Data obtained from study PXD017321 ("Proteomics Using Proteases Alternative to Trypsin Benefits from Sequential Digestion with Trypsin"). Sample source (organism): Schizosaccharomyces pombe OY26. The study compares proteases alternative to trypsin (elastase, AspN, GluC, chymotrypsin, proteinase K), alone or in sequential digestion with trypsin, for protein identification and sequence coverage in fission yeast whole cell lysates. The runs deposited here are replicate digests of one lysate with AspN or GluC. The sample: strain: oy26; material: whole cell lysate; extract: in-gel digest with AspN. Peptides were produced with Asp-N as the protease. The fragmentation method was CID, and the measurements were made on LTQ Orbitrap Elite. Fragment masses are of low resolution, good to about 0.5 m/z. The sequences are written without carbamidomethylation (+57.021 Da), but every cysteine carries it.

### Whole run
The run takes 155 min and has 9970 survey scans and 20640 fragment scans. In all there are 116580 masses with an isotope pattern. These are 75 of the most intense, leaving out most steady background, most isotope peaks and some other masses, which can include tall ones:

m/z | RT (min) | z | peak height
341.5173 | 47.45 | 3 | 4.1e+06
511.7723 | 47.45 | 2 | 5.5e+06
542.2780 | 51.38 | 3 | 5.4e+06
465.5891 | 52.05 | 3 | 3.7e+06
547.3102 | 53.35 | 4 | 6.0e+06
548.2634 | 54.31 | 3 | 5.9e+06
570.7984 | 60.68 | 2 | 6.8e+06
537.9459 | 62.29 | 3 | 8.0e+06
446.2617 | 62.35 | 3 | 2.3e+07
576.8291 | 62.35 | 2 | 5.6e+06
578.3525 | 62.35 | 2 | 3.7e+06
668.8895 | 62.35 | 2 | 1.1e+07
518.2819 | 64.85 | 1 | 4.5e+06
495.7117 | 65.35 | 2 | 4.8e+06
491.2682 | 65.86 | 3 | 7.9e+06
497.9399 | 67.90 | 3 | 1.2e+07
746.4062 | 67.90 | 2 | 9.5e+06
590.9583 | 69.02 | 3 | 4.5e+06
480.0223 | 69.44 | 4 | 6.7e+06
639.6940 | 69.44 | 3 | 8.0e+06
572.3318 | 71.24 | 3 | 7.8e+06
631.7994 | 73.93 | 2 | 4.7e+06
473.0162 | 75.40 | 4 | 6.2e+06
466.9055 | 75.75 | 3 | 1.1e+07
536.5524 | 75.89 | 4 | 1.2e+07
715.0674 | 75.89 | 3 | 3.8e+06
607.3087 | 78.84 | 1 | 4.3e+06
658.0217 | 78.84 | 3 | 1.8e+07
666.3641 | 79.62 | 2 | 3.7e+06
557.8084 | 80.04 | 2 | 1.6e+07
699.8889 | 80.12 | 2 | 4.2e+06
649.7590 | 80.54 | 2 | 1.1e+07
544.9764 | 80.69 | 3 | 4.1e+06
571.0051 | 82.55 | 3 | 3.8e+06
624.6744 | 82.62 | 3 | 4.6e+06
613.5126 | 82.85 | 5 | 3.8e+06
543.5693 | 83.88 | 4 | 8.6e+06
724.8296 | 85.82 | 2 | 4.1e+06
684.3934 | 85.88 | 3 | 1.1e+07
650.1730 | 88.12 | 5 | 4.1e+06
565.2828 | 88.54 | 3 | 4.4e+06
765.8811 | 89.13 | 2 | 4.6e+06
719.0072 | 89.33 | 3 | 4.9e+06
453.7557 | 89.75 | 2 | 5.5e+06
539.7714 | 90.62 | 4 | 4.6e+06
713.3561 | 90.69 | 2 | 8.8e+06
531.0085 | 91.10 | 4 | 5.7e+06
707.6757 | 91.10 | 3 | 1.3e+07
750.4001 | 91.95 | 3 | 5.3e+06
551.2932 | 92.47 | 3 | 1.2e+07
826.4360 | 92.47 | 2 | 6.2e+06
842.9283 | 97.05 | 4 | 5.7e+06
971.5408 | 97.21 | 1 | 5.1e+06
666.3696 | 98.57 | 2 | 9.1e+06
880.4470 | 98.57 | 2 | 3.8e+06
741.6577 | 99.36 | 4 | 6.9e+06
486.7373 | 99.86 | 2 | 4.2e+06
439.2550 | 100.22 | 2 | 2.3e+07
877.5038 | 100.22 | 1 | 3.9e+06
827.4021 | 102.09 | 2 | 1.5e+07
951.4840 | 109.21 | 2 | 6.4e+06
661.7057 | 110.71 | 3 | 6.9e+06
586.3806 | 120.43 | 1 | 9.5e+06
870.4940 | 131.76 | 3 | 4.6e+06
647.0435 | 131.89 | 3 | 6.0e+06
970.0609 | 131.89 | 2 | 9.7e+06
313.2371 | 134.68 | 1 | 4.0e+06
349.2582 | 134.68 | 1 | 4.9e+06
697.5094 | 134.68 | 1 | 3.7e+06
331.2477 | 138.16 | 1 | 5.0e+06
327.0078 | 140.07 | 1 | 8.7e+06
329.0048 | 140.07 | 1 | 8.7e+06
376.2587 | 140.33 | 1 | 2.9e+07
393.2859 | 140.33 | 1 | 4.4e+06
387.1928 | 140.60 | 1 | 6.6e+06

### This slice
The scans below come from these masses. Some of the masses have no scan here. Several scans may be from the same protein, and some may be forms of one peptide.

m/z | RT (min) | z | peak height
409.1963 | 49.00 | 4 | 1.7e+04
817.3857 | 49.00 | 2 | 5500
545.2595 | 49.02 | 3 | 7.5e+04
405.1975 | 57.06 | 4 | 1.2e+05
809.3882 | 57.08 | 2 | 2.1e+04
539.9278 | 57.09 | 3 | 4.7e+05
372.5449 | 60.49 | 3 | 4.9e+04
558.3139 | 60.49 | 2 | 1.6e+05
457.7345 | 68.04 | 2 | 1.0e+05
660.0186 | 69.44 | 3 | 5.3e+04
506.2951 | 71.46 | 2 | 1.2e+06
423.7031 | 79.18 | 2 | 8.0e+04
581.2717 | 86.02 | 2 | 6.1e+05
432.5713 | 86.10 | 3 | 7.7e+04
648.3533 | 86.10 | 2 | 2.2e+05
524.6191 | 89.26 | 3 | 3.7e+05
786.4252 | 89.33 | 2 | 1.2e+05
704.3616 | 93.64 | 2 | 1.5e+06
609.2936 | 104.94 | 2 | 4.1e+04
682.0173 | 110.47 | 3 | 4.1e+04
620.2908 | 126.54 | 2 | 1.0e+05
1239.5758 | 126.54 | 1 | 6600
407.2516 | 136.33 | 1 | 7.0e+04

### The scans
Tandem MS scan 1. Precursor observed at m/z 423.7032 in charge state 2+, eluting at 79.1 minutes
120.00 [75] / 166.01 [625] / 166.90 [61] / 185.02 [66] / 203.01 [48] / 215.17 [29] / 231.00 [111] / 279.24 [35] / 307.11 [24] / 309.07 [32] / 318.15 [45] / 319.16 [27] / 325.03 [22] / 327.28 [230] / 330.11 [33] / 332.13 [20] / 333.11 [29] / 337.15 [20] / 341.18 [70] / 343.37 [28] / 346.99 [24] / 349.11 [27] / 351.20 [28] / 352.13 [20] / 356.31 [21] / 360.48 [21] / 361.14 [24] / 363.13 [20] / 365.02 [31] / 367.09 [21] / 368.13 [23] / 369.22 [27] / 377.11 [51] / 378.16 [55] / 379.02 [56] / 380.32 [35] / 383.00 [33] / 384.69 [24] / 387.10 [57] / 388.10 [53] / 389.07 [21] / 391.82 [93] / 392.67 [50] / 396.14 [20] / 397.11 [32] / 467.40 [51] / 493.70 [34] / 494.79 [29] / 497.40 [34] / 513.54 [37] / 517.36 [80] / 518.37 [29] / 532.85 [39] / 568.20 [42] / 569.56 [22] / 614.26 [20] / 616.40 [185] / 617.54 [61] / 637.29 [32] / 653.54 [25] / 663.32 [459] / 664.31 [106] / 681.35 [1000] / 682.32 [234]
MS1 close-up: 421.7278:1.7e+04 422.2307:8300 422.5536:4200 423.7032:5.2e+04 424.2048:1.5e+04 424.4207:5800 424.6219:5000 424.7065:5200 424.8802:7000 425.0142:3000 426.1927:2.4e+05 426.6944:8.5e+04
Putative peptide: DDVHTLF
Match probability: 0.99
Interpreted peaks: 166.01 y1; 203.01 a2; 231.00 b2; 279.24 y2; 330.11 b3; 380.32 y3; 517.36 y4; 518.37 y4 isotope; 568.20 b5; 616.40 y5; 617.54 y5 isotope; 663.32 b6-H2O; 664.31 b6-H2O isotope; 681.35 b6; 682.32 b6 isotope

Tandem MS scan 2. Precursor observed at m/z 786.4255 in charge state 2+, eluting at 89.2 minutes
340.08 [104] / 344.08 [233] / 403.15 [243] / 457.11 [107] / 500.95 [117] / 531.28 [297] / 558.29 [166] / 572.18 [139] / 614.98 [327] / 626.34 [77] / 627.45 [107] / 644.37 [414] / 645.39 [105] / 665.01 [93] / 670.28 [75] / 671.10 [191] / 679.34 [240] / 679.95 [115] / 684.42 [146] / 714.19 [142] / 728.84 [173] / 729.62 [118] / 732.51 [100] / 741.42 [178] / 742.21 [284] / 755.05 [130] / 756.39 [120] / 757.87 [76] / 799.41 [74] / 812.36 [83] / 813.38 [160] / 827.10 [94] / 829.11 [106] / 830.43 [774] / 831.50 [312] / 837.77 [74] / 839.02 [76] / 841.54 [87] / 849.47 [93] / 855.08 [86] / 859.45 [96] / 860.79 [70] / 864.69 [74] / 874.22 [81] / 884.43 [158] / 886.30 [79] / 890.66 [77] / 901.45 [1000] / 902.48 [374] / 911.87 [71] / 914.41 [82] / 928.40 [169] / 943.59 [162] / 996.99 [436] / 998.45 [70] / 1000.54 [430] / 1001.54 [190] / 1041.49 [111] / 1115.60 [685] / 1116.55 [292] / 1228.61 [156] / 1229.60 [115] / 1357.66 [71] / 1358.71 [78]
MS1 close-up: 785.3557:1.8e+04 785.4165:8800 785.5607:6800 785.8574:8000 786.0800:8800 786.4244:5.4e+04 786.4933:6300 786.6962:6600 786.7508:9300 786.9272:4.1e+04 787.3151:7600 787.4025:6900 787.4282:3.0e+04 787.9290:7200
Putative peptide: DVEIDVAWLKANAK
Match probability: 0.99
Interpreted peaks: 344.08 b3; 403.15 y4; 457.11 b4; 500.95 y9(2+); 531.28 y5; 558.29 y10(2+); 572.18 b5; 614.98 y11(2+); 626.34 y6-H2O; 644.37 y6; 645.39 y6 isotope; 670.28 y12-H2O(2+); 679.34 y12(2+); 728.84 y13(2+); 742.21 b7; 813.38 y7-NH3; 830.43 y7; 831.50 y7 isotope; 884.43 y8-NH3; 901.45 y8; 902.48 y8 isotope; 928.40 b8; 1000.54 y9; 1001.54 y9 isotope; 1041.49 b9; 1115.60 y10; 1116.55 y10 isotope; 1228.61 y11; 1229.60 y11 isotope; 1357.66 y12

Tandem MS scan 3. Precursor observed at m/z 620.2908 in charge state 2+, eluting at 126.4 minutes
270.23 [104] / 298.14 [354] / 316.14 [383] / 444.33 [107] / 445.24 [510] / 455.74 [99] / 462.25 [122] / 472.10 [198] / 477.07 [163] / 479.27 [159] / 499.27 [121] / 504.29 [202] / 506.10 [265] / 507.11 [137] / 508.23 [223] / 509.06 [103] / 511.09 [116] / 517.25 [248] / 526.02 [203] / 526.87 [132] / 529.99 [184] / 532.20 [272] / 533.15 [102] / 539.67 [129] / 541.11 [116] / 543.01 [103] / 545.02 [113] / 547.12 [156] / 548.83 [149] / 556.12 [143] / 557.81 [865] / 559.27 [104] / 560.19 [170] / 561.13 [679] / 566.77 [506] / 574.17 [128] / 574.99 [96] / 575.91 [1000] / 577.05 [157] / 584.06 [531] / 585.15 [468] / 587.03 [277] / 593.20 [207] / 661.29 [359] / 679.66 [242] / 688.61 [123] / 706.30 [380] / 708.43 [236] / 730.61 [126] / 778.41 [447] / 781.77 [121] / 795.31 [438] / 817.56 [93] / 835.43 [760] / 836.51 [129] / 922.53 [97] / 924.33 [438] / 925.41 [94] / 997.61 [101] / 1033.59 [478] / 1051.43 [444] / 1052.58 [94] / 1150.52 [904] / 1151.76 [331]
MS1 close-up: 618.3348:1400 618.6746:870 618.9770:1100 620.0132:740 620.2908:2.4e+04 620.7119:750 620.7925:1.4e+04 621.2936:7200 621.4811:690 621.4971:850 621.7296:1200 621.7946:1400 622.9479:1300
Putative peptide: [+42.0106]-SSVESFVDSAVA
Match probability: 0.99
Interpreted peaks: 298.14 b3-H2O; 316.14 b3; 445.24 b4; 462.25 y5; 504.29 a5; 532.20 b5; 533.15 b5 isotope; 561.13 y6; 661.29 b6-H2O; 708.43 y7; 778.41 b7; 795.31 y8; 924.33 y9; 925.41 y9 isotope; 1051.43 b10; 1052.58 b10 isotope; 1150.52 b11

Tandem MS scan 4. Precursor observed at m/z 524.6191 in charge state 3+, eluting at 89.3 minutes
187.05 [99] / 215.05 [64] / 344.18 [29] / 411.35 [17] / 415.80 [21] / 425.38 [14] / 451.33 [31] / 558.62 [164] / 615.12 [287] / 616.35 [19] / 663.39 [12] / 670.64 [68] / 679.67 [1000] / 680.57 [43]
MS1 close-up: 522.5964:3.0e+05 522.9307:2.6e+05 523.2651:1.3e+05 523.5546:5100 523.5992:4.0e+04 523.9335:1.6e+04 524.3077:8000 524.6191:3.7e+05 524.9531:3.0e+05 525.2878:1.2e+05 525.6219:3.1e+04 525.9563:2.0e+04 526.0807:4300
Same neutral mass as scan 2, in a different charge state and at about the same time. Recurring here: that scan's b3, y10(2+), y11(2+) and y12(2+).
Putative peptide: DVEIDVAWLKANAK
Match probability: 0.90
Interpreted peaks: 187.05 a2; 215.05 b2; 344.18 b3; 415.80 y7(2+); 451.33 y8(2+); 558.62 y10(2+); 615.12 y11(2+); 679.67 y12(2+)

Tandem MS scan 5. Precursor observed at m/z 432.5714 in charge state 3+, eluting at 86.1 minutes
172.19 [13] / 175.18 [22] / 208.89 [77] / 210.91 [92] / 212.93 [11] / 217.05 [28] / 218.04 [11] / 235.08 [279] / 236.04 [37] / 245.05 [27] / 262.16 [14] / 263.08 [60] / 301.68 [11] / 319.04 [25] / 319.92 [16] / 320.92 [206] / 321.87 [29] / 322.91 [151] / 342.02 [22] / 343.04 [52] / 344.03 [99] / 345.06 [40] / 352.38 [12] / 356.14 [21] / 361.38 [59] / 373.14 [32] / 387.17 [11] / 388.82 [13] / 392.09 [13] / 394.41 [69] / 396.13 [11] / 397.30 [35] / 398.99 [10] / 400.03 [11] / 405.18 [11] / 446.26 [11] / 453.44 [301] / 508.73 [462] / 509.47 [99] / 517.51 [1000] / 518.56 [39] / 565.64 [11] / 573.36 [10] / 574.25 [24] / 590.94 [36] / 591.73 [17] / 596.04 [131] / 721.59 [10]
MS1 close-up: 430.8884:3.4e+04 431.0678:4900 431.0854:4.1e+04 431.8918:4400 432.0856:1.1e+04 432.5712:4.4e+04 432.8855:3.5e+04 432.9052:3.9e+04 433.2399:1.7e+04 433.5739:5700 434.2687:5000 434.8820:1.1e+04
Putative peptide: DFQALFKKGEL
Match probability: 0.99
Interpreted peaks: 235.08 a2; 245.05 b2-H2O; 263.08 b2; 361.38 y6(2+); 373.14 b3-H2O; 453.44 y8(2+); 509.47 b9-H2O(2+); 517.51 y9(2+); 590.94 y10(2+)

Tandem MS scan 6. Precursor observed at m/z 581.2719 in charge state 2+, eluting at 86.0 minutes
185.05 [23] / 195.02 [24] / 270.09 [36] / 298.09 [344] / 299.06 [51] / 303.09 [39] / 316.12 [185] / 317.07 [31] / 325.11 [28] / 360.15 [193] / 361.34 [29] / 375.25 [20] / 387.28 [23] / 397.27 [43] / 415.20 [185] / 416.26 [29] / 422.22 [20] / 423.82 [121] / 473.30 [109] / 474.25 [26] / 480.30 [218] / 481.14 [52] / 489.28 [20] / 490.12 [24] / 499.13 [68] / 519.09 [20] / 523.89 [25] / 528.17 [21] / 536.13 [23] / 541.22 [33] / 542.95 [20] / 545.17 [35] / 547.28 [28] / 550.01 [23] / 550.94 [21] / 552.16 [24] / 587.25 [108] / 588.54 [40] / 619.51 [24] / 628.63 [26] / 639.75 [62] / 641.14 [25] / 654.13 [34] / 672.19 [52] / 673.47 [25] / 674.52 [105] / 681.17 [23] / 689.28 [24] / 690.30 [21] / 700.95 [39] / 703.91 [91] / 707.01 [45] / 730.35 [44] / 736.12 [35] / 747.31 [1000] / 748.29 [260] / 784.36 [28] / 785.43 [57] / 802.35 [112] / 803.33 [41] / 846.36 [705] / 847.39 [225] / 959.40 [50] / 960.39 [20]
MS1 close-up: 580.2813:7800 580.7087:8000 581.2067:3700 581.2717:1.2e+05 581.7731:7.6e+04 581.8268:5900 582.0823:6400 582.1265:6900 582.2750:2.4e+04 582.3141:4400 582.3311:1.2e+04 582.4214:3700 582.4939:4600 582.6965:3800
Putative peptide: DSIVCNIGHF
Match probability: 0.99
Interpreted peaks: 185.05 b2-H2O; 298.09 b3-H2O; 303.09 y2; 316.12 b3; 360.15 y3; 361.34 y3 isotope; 387.28 a4; 397.27 b4-H2O; 415.20 b4; 416.26 b4 isotope; 423.82 y7(2+); 473.30 y4; 474.25 y4 isotope; 480.30 y8(2+); 587.25 y5; 672.19 b6-NH3; 689.28 b6; 730.35 y6-NH3; 747.31 y6; 748.29 y6 isotope; 784.36 b7-H2O; 802.35 b7; 803.33 b7 isotope; 846.36 y7; 847.39 y7 isotope; 959.40 y8; 960.39 y8 isotope

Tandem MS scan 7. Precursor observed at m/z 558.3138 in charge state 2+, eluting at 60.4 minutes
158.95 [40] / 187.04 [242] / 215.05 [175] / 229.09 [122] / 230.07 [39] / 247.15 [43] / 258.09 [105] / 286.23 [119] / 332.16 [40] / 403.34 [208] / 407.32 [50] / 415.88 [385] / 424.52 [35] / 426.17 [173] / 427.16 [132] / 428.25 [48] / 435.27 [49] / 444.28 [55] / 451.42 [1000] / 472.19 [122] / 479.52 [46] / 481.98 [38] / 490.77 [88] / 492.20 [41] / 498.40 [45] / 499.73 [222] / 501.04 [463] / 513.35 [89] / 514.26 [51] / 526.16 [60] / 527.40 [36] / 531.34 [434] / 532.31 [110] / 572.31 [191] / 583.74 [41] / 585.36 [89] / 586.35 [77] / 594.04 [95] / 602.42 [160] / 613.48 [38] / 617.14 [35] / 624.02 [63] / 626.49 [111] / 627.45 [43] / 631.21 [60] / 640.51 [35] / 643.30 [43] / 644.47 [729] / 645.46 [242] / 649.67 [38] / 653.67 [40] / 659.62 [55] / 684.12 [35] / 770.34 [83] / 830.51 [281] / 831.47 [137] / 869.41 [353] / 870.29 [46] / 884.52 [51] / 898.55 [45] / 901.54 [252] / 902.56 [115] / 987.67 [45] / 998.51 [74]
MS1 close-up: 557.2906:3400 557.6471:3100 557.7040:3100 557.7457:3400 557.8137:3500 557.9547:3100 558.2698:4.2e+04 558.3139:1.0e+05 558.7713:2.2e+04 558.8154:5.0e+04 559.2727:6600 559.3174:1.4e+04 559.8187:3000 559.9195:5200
Relative to scan 4, the neutral mass is about 456.22 Da lighter. The peaks in common include that scan's b2, y7(2+) and y8(2+).
Putative peptide: DVAWLKANAK
Match probability: 0.99
Interpreted peaks: 187.04 a2; 215.05 b2; 258.09 a3; 286.23 b3; 332.16 y3; 403.34 y4; 415.88 y7(2+); 444.28 a4; 451.42 y8(2+); 472.19 b4; 501.04 y9(2+); 513.35 y5-H2O; 531.34 y5; 532.31 y5 isotope; 585.36 b5; 644.47 y6; 645.46 y6 isotope; 830.51 y7; 831.47 y7 isotope; 884.52 y8-NH3; 898.55 b8; 901.54 y8; 902.56 y8 isotope

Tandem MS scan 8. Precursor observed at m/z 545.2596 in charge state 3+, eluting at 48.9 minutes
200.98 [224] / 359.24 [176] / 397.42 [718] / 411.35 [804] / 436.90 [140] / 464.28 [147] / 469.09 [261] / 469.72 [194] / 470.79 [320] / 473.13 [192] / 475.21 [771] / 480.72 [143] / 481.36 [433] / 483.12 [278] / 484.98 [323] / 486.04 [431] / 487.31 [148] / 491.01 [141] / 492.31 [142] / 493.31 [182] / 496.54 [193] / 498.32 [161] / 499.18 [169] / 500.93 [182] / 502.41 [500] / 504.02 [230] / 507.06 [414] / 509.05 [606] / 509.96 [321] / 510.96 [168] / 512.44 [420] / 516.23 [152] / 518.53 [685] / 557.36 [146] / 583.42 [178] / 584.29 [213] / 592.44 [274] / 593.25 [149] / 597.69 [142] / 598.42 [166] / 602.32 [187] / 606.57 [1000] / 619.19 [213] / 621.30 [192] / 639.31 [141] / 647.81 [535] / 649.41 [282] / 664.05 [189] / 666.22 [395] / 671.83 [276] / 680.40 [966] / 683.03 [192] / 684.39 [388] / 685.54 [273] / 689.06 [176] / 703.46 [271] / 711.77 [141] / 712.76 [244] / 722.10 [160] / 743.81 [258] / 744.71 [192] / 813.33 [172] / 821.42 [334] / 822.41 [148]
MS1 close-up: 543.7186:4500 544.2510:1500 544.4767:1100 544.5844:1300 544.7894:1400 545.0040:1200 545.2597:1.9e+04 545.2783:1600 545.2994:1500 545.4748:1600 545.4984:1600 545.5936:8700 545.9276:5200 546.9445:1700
Putative peptide: DIIRGEHFNEM[+15.9949]KE
Match probability: 0.99
Interpreted peaks: 411.35 b7(2+); 484.98 b8(2+); 498.32 b4; 507.06 y12(3+); 606.57 b10(2+); 666.22 y5; 684.39 b6; 703.46 y11(2+); 743.81 b12(2+); 813.33 y6; 821.42 b7; 822.41 b7 isotope

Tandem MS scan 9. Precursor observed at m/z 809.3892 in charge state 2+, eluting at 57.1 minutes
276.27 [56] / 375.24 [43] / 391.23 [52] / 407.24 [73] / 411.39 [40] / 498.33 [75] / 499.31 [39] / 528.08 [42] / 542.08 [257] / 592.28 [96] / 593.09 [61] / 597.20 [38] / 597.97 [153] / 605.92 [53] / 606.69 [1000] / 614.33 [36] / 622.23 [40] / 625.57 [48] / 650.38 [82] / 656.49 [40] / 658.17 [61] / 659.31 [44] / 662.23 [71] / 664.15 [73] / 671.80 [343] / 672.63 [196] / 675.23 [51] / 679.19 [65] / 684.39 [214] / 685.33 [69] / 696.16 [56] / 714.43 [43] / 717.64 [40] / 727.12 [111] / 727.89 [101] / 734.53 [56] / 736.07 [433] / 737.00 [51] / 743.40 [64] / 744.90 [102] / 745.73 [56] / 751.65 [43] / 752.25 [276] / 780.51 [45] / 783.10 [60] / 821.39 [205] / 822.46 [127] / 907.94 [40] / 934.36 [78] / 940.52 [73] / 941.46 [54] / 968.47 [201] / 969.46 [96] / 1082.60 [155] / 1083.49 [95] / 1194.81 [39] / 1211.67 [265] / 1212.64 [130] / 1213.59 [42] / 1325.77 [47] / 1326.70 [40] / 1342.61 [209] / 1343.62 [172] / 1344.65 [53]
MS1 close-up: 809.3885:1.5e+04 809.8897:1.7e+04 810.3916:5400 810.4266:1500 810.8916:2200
Compared with scan 8, the neutral mass is about 15.99 Da lighter. The peaks in common include that scan's b4, b6, b7 and b10(2+). Shifted by that mass, divided by the ion's charge: that scan's b12(2+) to 736.07, y5 to 650.38.
Putative peptide: DIIRGEHFNEMKE
Match probability: 0.99
Interpreted peaks: 276.27 y2; 407.24 y3; 498.33 b4; 542.08 b9(2+); 606.69 b10(2+); 650.38 y5; 656.49 a6; 671.80 b11(2+); 684.39 b6; 685.33 b6 isotope; 736.07 b12(2+); 752.25 y12(2+); 821.39 b7; 822.46 b7 isotope; 934.36 y7; 940.52 a8; 968.47 b8; 969.46 b8 isotope; 1082.60 b9; 1083.49 b9 isotope; 1211.67 b10; 1212.64 b10 isotope; 1342.61 b11; 1343.62 b11 isotope

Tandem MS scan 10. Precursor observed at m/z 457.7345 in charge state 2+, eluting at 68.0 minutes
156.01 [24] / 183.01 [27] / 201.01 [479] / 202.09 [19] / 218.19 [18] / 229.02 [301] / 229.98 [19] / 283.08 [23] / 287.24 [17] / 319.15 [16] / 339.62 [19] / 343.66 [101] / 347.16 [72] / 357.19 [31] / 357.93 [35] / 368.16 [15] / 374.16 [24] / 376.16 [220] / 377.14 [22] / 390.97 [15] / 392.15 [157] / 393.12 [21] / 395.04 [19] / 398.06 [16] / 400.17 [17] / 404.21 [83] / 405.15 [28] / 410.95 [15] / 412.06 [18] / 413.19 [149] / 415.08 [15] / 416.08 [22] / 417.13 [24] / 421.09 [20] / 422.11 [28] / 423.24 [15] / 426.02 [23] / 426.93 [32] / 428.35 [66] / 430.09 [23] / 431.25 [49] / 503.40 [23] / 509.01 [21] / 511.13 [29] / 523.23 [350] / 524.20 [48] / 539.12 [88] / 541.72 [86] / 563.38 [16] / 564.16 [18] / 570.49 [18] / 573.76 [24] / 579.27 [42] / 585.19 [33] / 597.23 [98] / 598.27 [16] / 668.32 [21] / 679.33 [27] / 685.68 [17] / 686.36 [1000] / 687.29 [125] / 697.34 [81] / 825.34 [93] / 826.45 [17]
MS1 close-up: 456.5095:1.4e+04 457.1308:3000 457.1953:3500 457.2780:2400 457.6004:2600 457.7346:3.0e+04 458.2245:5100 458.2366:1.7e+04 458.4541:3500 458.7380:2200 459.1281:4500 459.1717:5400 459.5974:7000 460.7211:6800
Putative peptide: DIYFGTKA
Match probability: 0.99
Interpreted peaks: 201.01 a2; 229.02 b2; 319.15 y3; 343.66 y6(2+); 374.16 b3-H2O; 376.16 y4; 377.14 y4 isotope; 392.15 b3; 393.12 b3 isotope; 404.21 b7-H2O(2+); 413.19 b7(2+); 523.23 y5; 524.20 y5 isotope; 539.12 b4; 668.32 y6-H2O; 679.33 b6-H2O; 686.36 y6; 687.29 y6 isotope; 697.34 b6; 825.34 b7; 826.45 b7 isotope

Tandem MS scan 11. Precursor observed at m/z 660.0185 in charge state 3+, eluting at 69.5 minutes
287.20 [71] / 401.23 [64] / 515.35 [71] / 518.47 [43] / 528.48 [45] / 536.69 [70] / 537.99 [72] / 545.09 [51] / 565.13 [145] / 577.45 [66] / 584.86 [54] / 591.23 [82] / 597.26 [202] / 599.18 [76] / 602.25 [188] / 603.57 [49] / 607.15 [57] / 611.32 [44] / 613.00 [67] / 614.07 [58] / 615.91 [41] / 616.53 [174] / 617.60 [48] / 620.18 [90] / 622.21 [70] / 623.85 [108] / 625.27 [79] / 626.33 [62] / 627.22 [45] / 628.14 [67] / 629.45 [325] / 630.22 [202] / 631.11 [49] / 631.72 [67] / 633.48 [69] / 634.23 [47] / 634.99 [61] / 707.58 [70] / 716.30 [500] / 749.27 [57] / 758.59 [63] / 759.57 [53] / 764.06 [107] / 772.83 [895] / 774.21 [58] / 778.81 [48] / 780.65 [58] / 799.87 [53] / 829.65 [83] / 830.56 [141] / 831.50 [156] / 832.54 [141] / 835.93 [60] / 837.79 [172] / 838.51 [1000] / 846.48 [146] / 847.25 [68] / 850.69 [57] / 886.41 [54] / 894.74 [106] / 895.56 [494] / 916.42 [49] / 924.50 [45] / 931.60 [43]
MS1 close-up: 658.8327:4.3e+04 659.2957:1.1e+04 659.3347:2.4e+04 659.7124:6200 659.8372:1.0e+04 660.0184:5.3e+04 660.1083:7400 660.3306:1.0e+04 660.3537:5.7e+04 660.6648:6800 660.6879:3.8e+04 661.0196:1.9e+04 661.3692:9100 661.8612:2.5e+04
Putative peptide: DKKIKAQVYQIDLMNNG
Match probability: 0.99
Interpreted peaks: 597.26 b15(3+); 602.25 b10(2+); 716.30 b12(2+); 772.83 b13(2+); 837.79 b14(2+)

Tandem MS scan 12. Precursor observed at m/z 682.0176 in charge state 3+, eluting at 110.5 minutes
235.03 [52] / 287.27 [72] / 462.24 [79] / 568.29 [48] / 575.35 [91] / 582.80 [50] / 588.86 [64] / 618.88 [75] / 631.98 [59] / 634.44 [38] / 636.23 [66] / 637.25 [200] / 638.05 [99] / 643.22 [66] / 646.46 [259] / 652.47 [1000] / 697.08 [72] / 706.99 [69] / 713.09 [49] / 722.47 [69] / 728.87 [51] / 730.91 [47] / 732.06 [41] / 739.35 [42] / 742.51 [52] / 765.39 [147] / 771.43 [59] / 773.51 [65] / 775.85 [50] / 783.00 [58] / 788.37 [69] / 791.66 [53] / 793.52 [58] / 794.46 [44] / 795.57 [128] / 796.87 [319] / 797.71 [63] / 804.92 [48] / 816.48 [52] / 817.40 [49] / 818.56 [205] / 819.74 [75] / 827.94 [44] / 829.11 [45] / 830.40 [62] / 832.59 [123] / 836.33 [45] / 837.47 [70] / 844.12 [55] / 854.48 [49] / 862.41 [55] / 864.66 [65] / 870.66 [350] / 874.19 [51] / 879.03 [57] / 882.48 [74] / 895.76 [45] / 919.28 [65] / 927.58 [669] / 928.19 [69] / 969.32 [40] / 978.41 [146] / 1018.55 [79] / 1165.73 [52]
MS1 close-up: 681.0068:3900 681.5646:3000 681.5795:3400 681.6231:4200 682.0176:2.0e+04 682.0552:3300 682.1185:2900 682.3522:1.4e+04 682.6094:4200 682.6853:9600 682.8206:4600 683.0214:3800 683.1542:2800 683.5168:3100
Putative peptide: DFQALFKKGELDSLFNTA
Match probability: 0.99
Interpreted peaks: 287.27 y3-H2O; 462.24 b4; 575.35 b5; 634.44 y6-H2O; 646.46 b17-H2O(3+); 652.47 y6; 697.08 b12(2+); 722.47 b6; 796.87 b14(2+); 818.56 y15-H2O(2+); 832.59 b7-H2O; 870.66 b15(2+); 927.58 b16(2+); 978.41 b17(2+) or b8

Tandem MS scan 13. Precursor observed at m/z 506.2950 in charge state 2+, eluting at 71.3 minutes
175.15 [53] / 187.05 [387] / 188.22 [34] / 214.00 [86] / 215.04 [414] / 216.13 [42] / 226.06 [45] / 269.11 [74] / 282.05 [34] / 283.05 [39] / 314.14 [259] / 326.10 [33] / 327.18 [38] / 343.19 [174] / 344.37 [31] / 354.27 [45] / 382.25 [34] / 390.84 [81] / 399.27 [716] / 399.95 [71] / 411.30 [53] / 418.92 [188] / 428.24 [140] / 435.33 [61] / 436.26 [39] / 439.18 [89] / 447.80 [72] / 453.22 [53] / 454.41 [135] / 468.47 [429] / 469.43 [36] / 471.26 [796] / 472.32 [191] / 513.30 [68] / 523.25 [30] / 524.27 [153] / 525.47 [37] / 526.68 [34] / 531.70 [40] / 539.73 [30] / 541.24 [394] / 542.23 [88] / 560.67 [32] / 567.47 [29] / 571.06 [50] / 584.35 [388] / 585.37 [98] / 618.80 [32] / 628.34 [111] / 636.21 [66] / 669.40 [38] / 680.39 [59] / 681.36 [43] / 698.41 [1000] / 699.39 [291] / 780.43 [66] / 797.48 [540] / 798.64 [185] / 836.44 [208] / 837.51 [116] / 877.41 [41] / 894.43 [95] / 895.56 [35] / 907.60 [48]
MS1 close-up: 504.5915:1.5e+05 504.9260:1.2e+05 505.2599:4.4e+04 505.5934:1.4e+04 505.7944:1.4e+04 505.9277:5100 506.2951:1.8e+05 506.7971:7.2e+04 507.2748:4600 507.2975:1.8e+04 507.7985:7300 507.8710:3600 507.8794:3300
Putative peptide: DVVNIKPQV
Match probability: 0.99
Interpreted peaks: 187.05 a2; 215.04 b2; 314.14 b3; 326.10 y3-NH3; 343.19 y3; 399.27 y7(2+); 428.24 b4; 453.22 y4-H2O; 471.26 y4; 472.32 y4 isotope; 513.30 a5; 523.25 b5-H2O; 524.27 b5-NH3; 541.24 b5; 542.23 b5 isotope; 584.35 y5; 585.37 y5 isotope; 669.40 b6; 680.39 y6-H2O; 698.41 y6; 699.39 y6 isotope; 780.43 y7-NH3; 797.48 y7; 798.64 y7 isotope; 877.41 b8-NH3; 894.43 b8; 895.56 b8 isotope

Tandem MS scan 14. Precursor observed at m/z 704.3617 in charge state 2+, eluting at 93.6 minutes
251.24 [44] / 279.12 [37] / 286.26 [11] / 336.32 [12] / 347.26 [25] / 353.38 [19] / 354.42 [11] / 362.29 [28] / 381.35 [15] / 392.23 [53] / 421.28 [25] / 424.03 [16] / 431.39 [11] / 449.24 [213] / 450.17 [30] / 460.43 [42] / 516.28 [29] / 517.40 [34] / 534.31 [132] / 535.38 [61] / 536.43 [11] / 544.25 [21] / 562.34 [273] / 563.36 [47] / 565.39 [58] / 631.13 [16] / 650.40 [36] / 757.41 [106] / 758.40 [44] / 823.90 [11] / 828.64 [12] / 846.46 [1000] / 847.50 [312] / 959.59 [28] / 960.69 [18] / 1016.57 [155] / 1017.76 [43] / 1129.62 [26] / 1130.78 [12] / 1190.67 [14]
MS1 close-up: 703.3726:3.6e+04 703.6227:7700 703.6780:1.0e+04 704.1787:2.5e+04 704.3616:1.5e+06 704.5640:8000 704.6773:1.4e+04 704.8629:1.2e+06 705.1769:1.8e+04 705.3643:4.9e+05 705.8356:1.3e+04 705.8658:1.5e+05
Putative peptide: DYLGIPVDGPYKA
Match probability: 0.99
Interpreted peaks: 251.24 a2; 279.12 b2; 381.35 y3; 392.23 b3; 421.28 a4; 449.24 b4; 450.17 b4 isotope; 460.43 y4-H2O; 517.40 y5-H2O; 534.31 a5; 544.25 b5-H2O; 562.34 b5; 563.36 b5 isotope; 565.39 y11(2+); 650.40 y6; 758.40 b7; 846.46 y8; 847.50 y8 isotope; 959.59 y9; 960.69 y9 isotope; 1016.57 y10; 1017.76 y10 isotope; 1129.62 y11; 1130.78 y11 isotope; 1190.67 b11

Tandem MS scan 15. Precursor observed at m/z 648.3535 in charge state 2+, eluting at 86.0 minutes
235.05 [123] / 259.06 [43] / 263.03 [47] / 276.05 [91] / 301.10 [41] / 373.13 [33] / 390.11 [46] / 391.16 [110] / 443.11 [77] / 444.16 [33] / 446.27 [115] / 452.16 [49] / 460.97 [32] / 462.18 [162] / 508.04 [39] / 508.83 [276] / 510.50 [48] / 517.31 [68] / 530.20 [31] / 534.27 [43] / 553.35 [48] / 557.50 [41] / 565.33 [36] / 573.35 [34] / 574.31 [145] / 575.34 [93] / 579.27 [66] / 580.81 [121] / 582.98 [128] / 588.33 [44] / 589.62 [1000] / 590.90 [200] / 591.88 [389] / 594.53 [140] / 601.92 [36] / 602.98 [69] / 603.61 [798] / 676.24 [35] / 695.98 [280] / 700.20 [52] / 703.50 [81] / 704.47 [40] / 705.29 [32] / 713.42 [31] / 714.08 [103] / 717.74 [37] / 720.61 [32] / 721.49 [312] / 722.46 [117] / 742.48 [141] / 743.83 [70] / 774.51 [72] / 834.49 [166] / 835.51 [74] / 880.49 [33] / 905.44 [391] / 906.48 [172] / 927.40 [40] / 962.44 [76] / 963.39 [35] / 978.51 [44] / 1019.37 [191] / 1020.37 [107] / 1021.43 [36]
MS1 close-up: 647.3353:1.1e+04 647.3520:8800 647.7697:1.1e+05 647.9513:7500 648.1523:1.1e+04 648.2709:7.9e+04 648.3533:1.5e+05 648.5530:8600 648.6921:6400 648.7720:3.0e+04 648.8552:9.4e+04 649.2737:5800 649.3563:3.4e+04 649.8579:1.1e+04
Same neutral mass as scan 5, in a different charge state and at about the same time. The peaks in common include that scan's b2, y9(2+) and y10(2+).
Putative peptide: DFQALFKKGEL
Match probability: 0.99
Interpreted peaks: 235.05 a2; 263.03 b2; 373.13 b3-H2O; 391.16 b3; 446.27 y4; 462.18 b4; 517.31 y9(2+); 574.31 y5; 582.98 b10(2+); 590.90 y10(2+); 703.50 y6-H2O; 721.49 y6; 722.46 y6 isotope; 834.49 y7; 835.51 y7 isotope; 905.44 y8; 906.48 y8 isotope; 978.51 b8

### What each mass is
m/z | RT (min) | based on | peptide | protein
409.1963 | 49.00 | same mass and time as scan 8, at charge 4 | DIIRGEHFNEM[+15.9949]KE | pi047
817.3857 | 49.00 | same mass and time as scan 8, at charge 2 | DIIRGEHFNEM[+15.9949]KE | pi047
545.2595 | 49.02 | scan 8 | DIIRGEHFNEM[+15.9949]KE | pi047
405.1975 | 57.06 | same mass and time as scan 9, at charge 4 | DIIRGEHFNEMKE | pi047
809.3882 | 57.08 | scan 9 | DIIRGEHFNEMKE | pi047
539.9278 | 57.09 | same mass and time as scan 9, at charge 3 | DIIRGEHFNEMKE | pi047
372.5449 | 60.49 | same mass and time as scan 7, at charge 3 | DVAWLKANAK | pi047
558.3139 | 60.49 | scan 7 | DVAWLKANAK | pi047
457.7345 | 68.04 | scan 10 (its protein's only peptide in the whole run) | DIYFGTKA | SPAC1B3.01c (rests on one peptide)
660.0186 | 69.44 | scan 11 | DKKIKAQVYQIDLMNNG | grx1
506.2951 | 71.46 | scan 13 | DVVNIKPQV | pi047
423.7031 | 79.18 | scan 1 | DDVHTLF | lcf1
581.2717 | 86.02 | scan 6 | DSIVCNIGHF | pi047
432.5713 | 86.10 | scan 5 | DFQALFKKGEL | grx1
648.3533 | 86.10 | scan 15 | DFQALFKKGEL | grx1
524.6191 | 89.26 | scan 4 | DVEIDVAWLKANAK | pi047
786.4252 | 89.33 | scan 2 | DVEIDVAWLKANAK | pi047
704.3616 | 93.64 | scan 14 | DYLGIPVDGPYKA | pi047
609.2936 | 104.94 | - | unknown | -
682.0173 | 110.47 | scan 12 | DFQALFKKGELDSLFNTA | grx1
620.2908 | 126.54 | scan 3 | [+42.0106]-SSVESFVDSAVA | grx1
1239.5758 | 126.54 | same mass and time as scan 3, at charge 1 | [+42.0106]-SSVESFVDSAVA | grx1
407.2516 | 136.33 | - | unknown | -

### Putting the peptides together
- Scans 2, 4, 6, 7, 8, 9, 13 and 14: 6 peptides of Adenosylhomocysteinase (pi047, O13639). These scans cover residues 281-326 and 416-428 of its 433 residues.
- Scans 3, 5, 11, 12 and 15: 4 peptides of Glutaredoxin-1 (grx1, O36032). These scans cover residues 2-13, 37-53 and 84-101 of its 101 residues.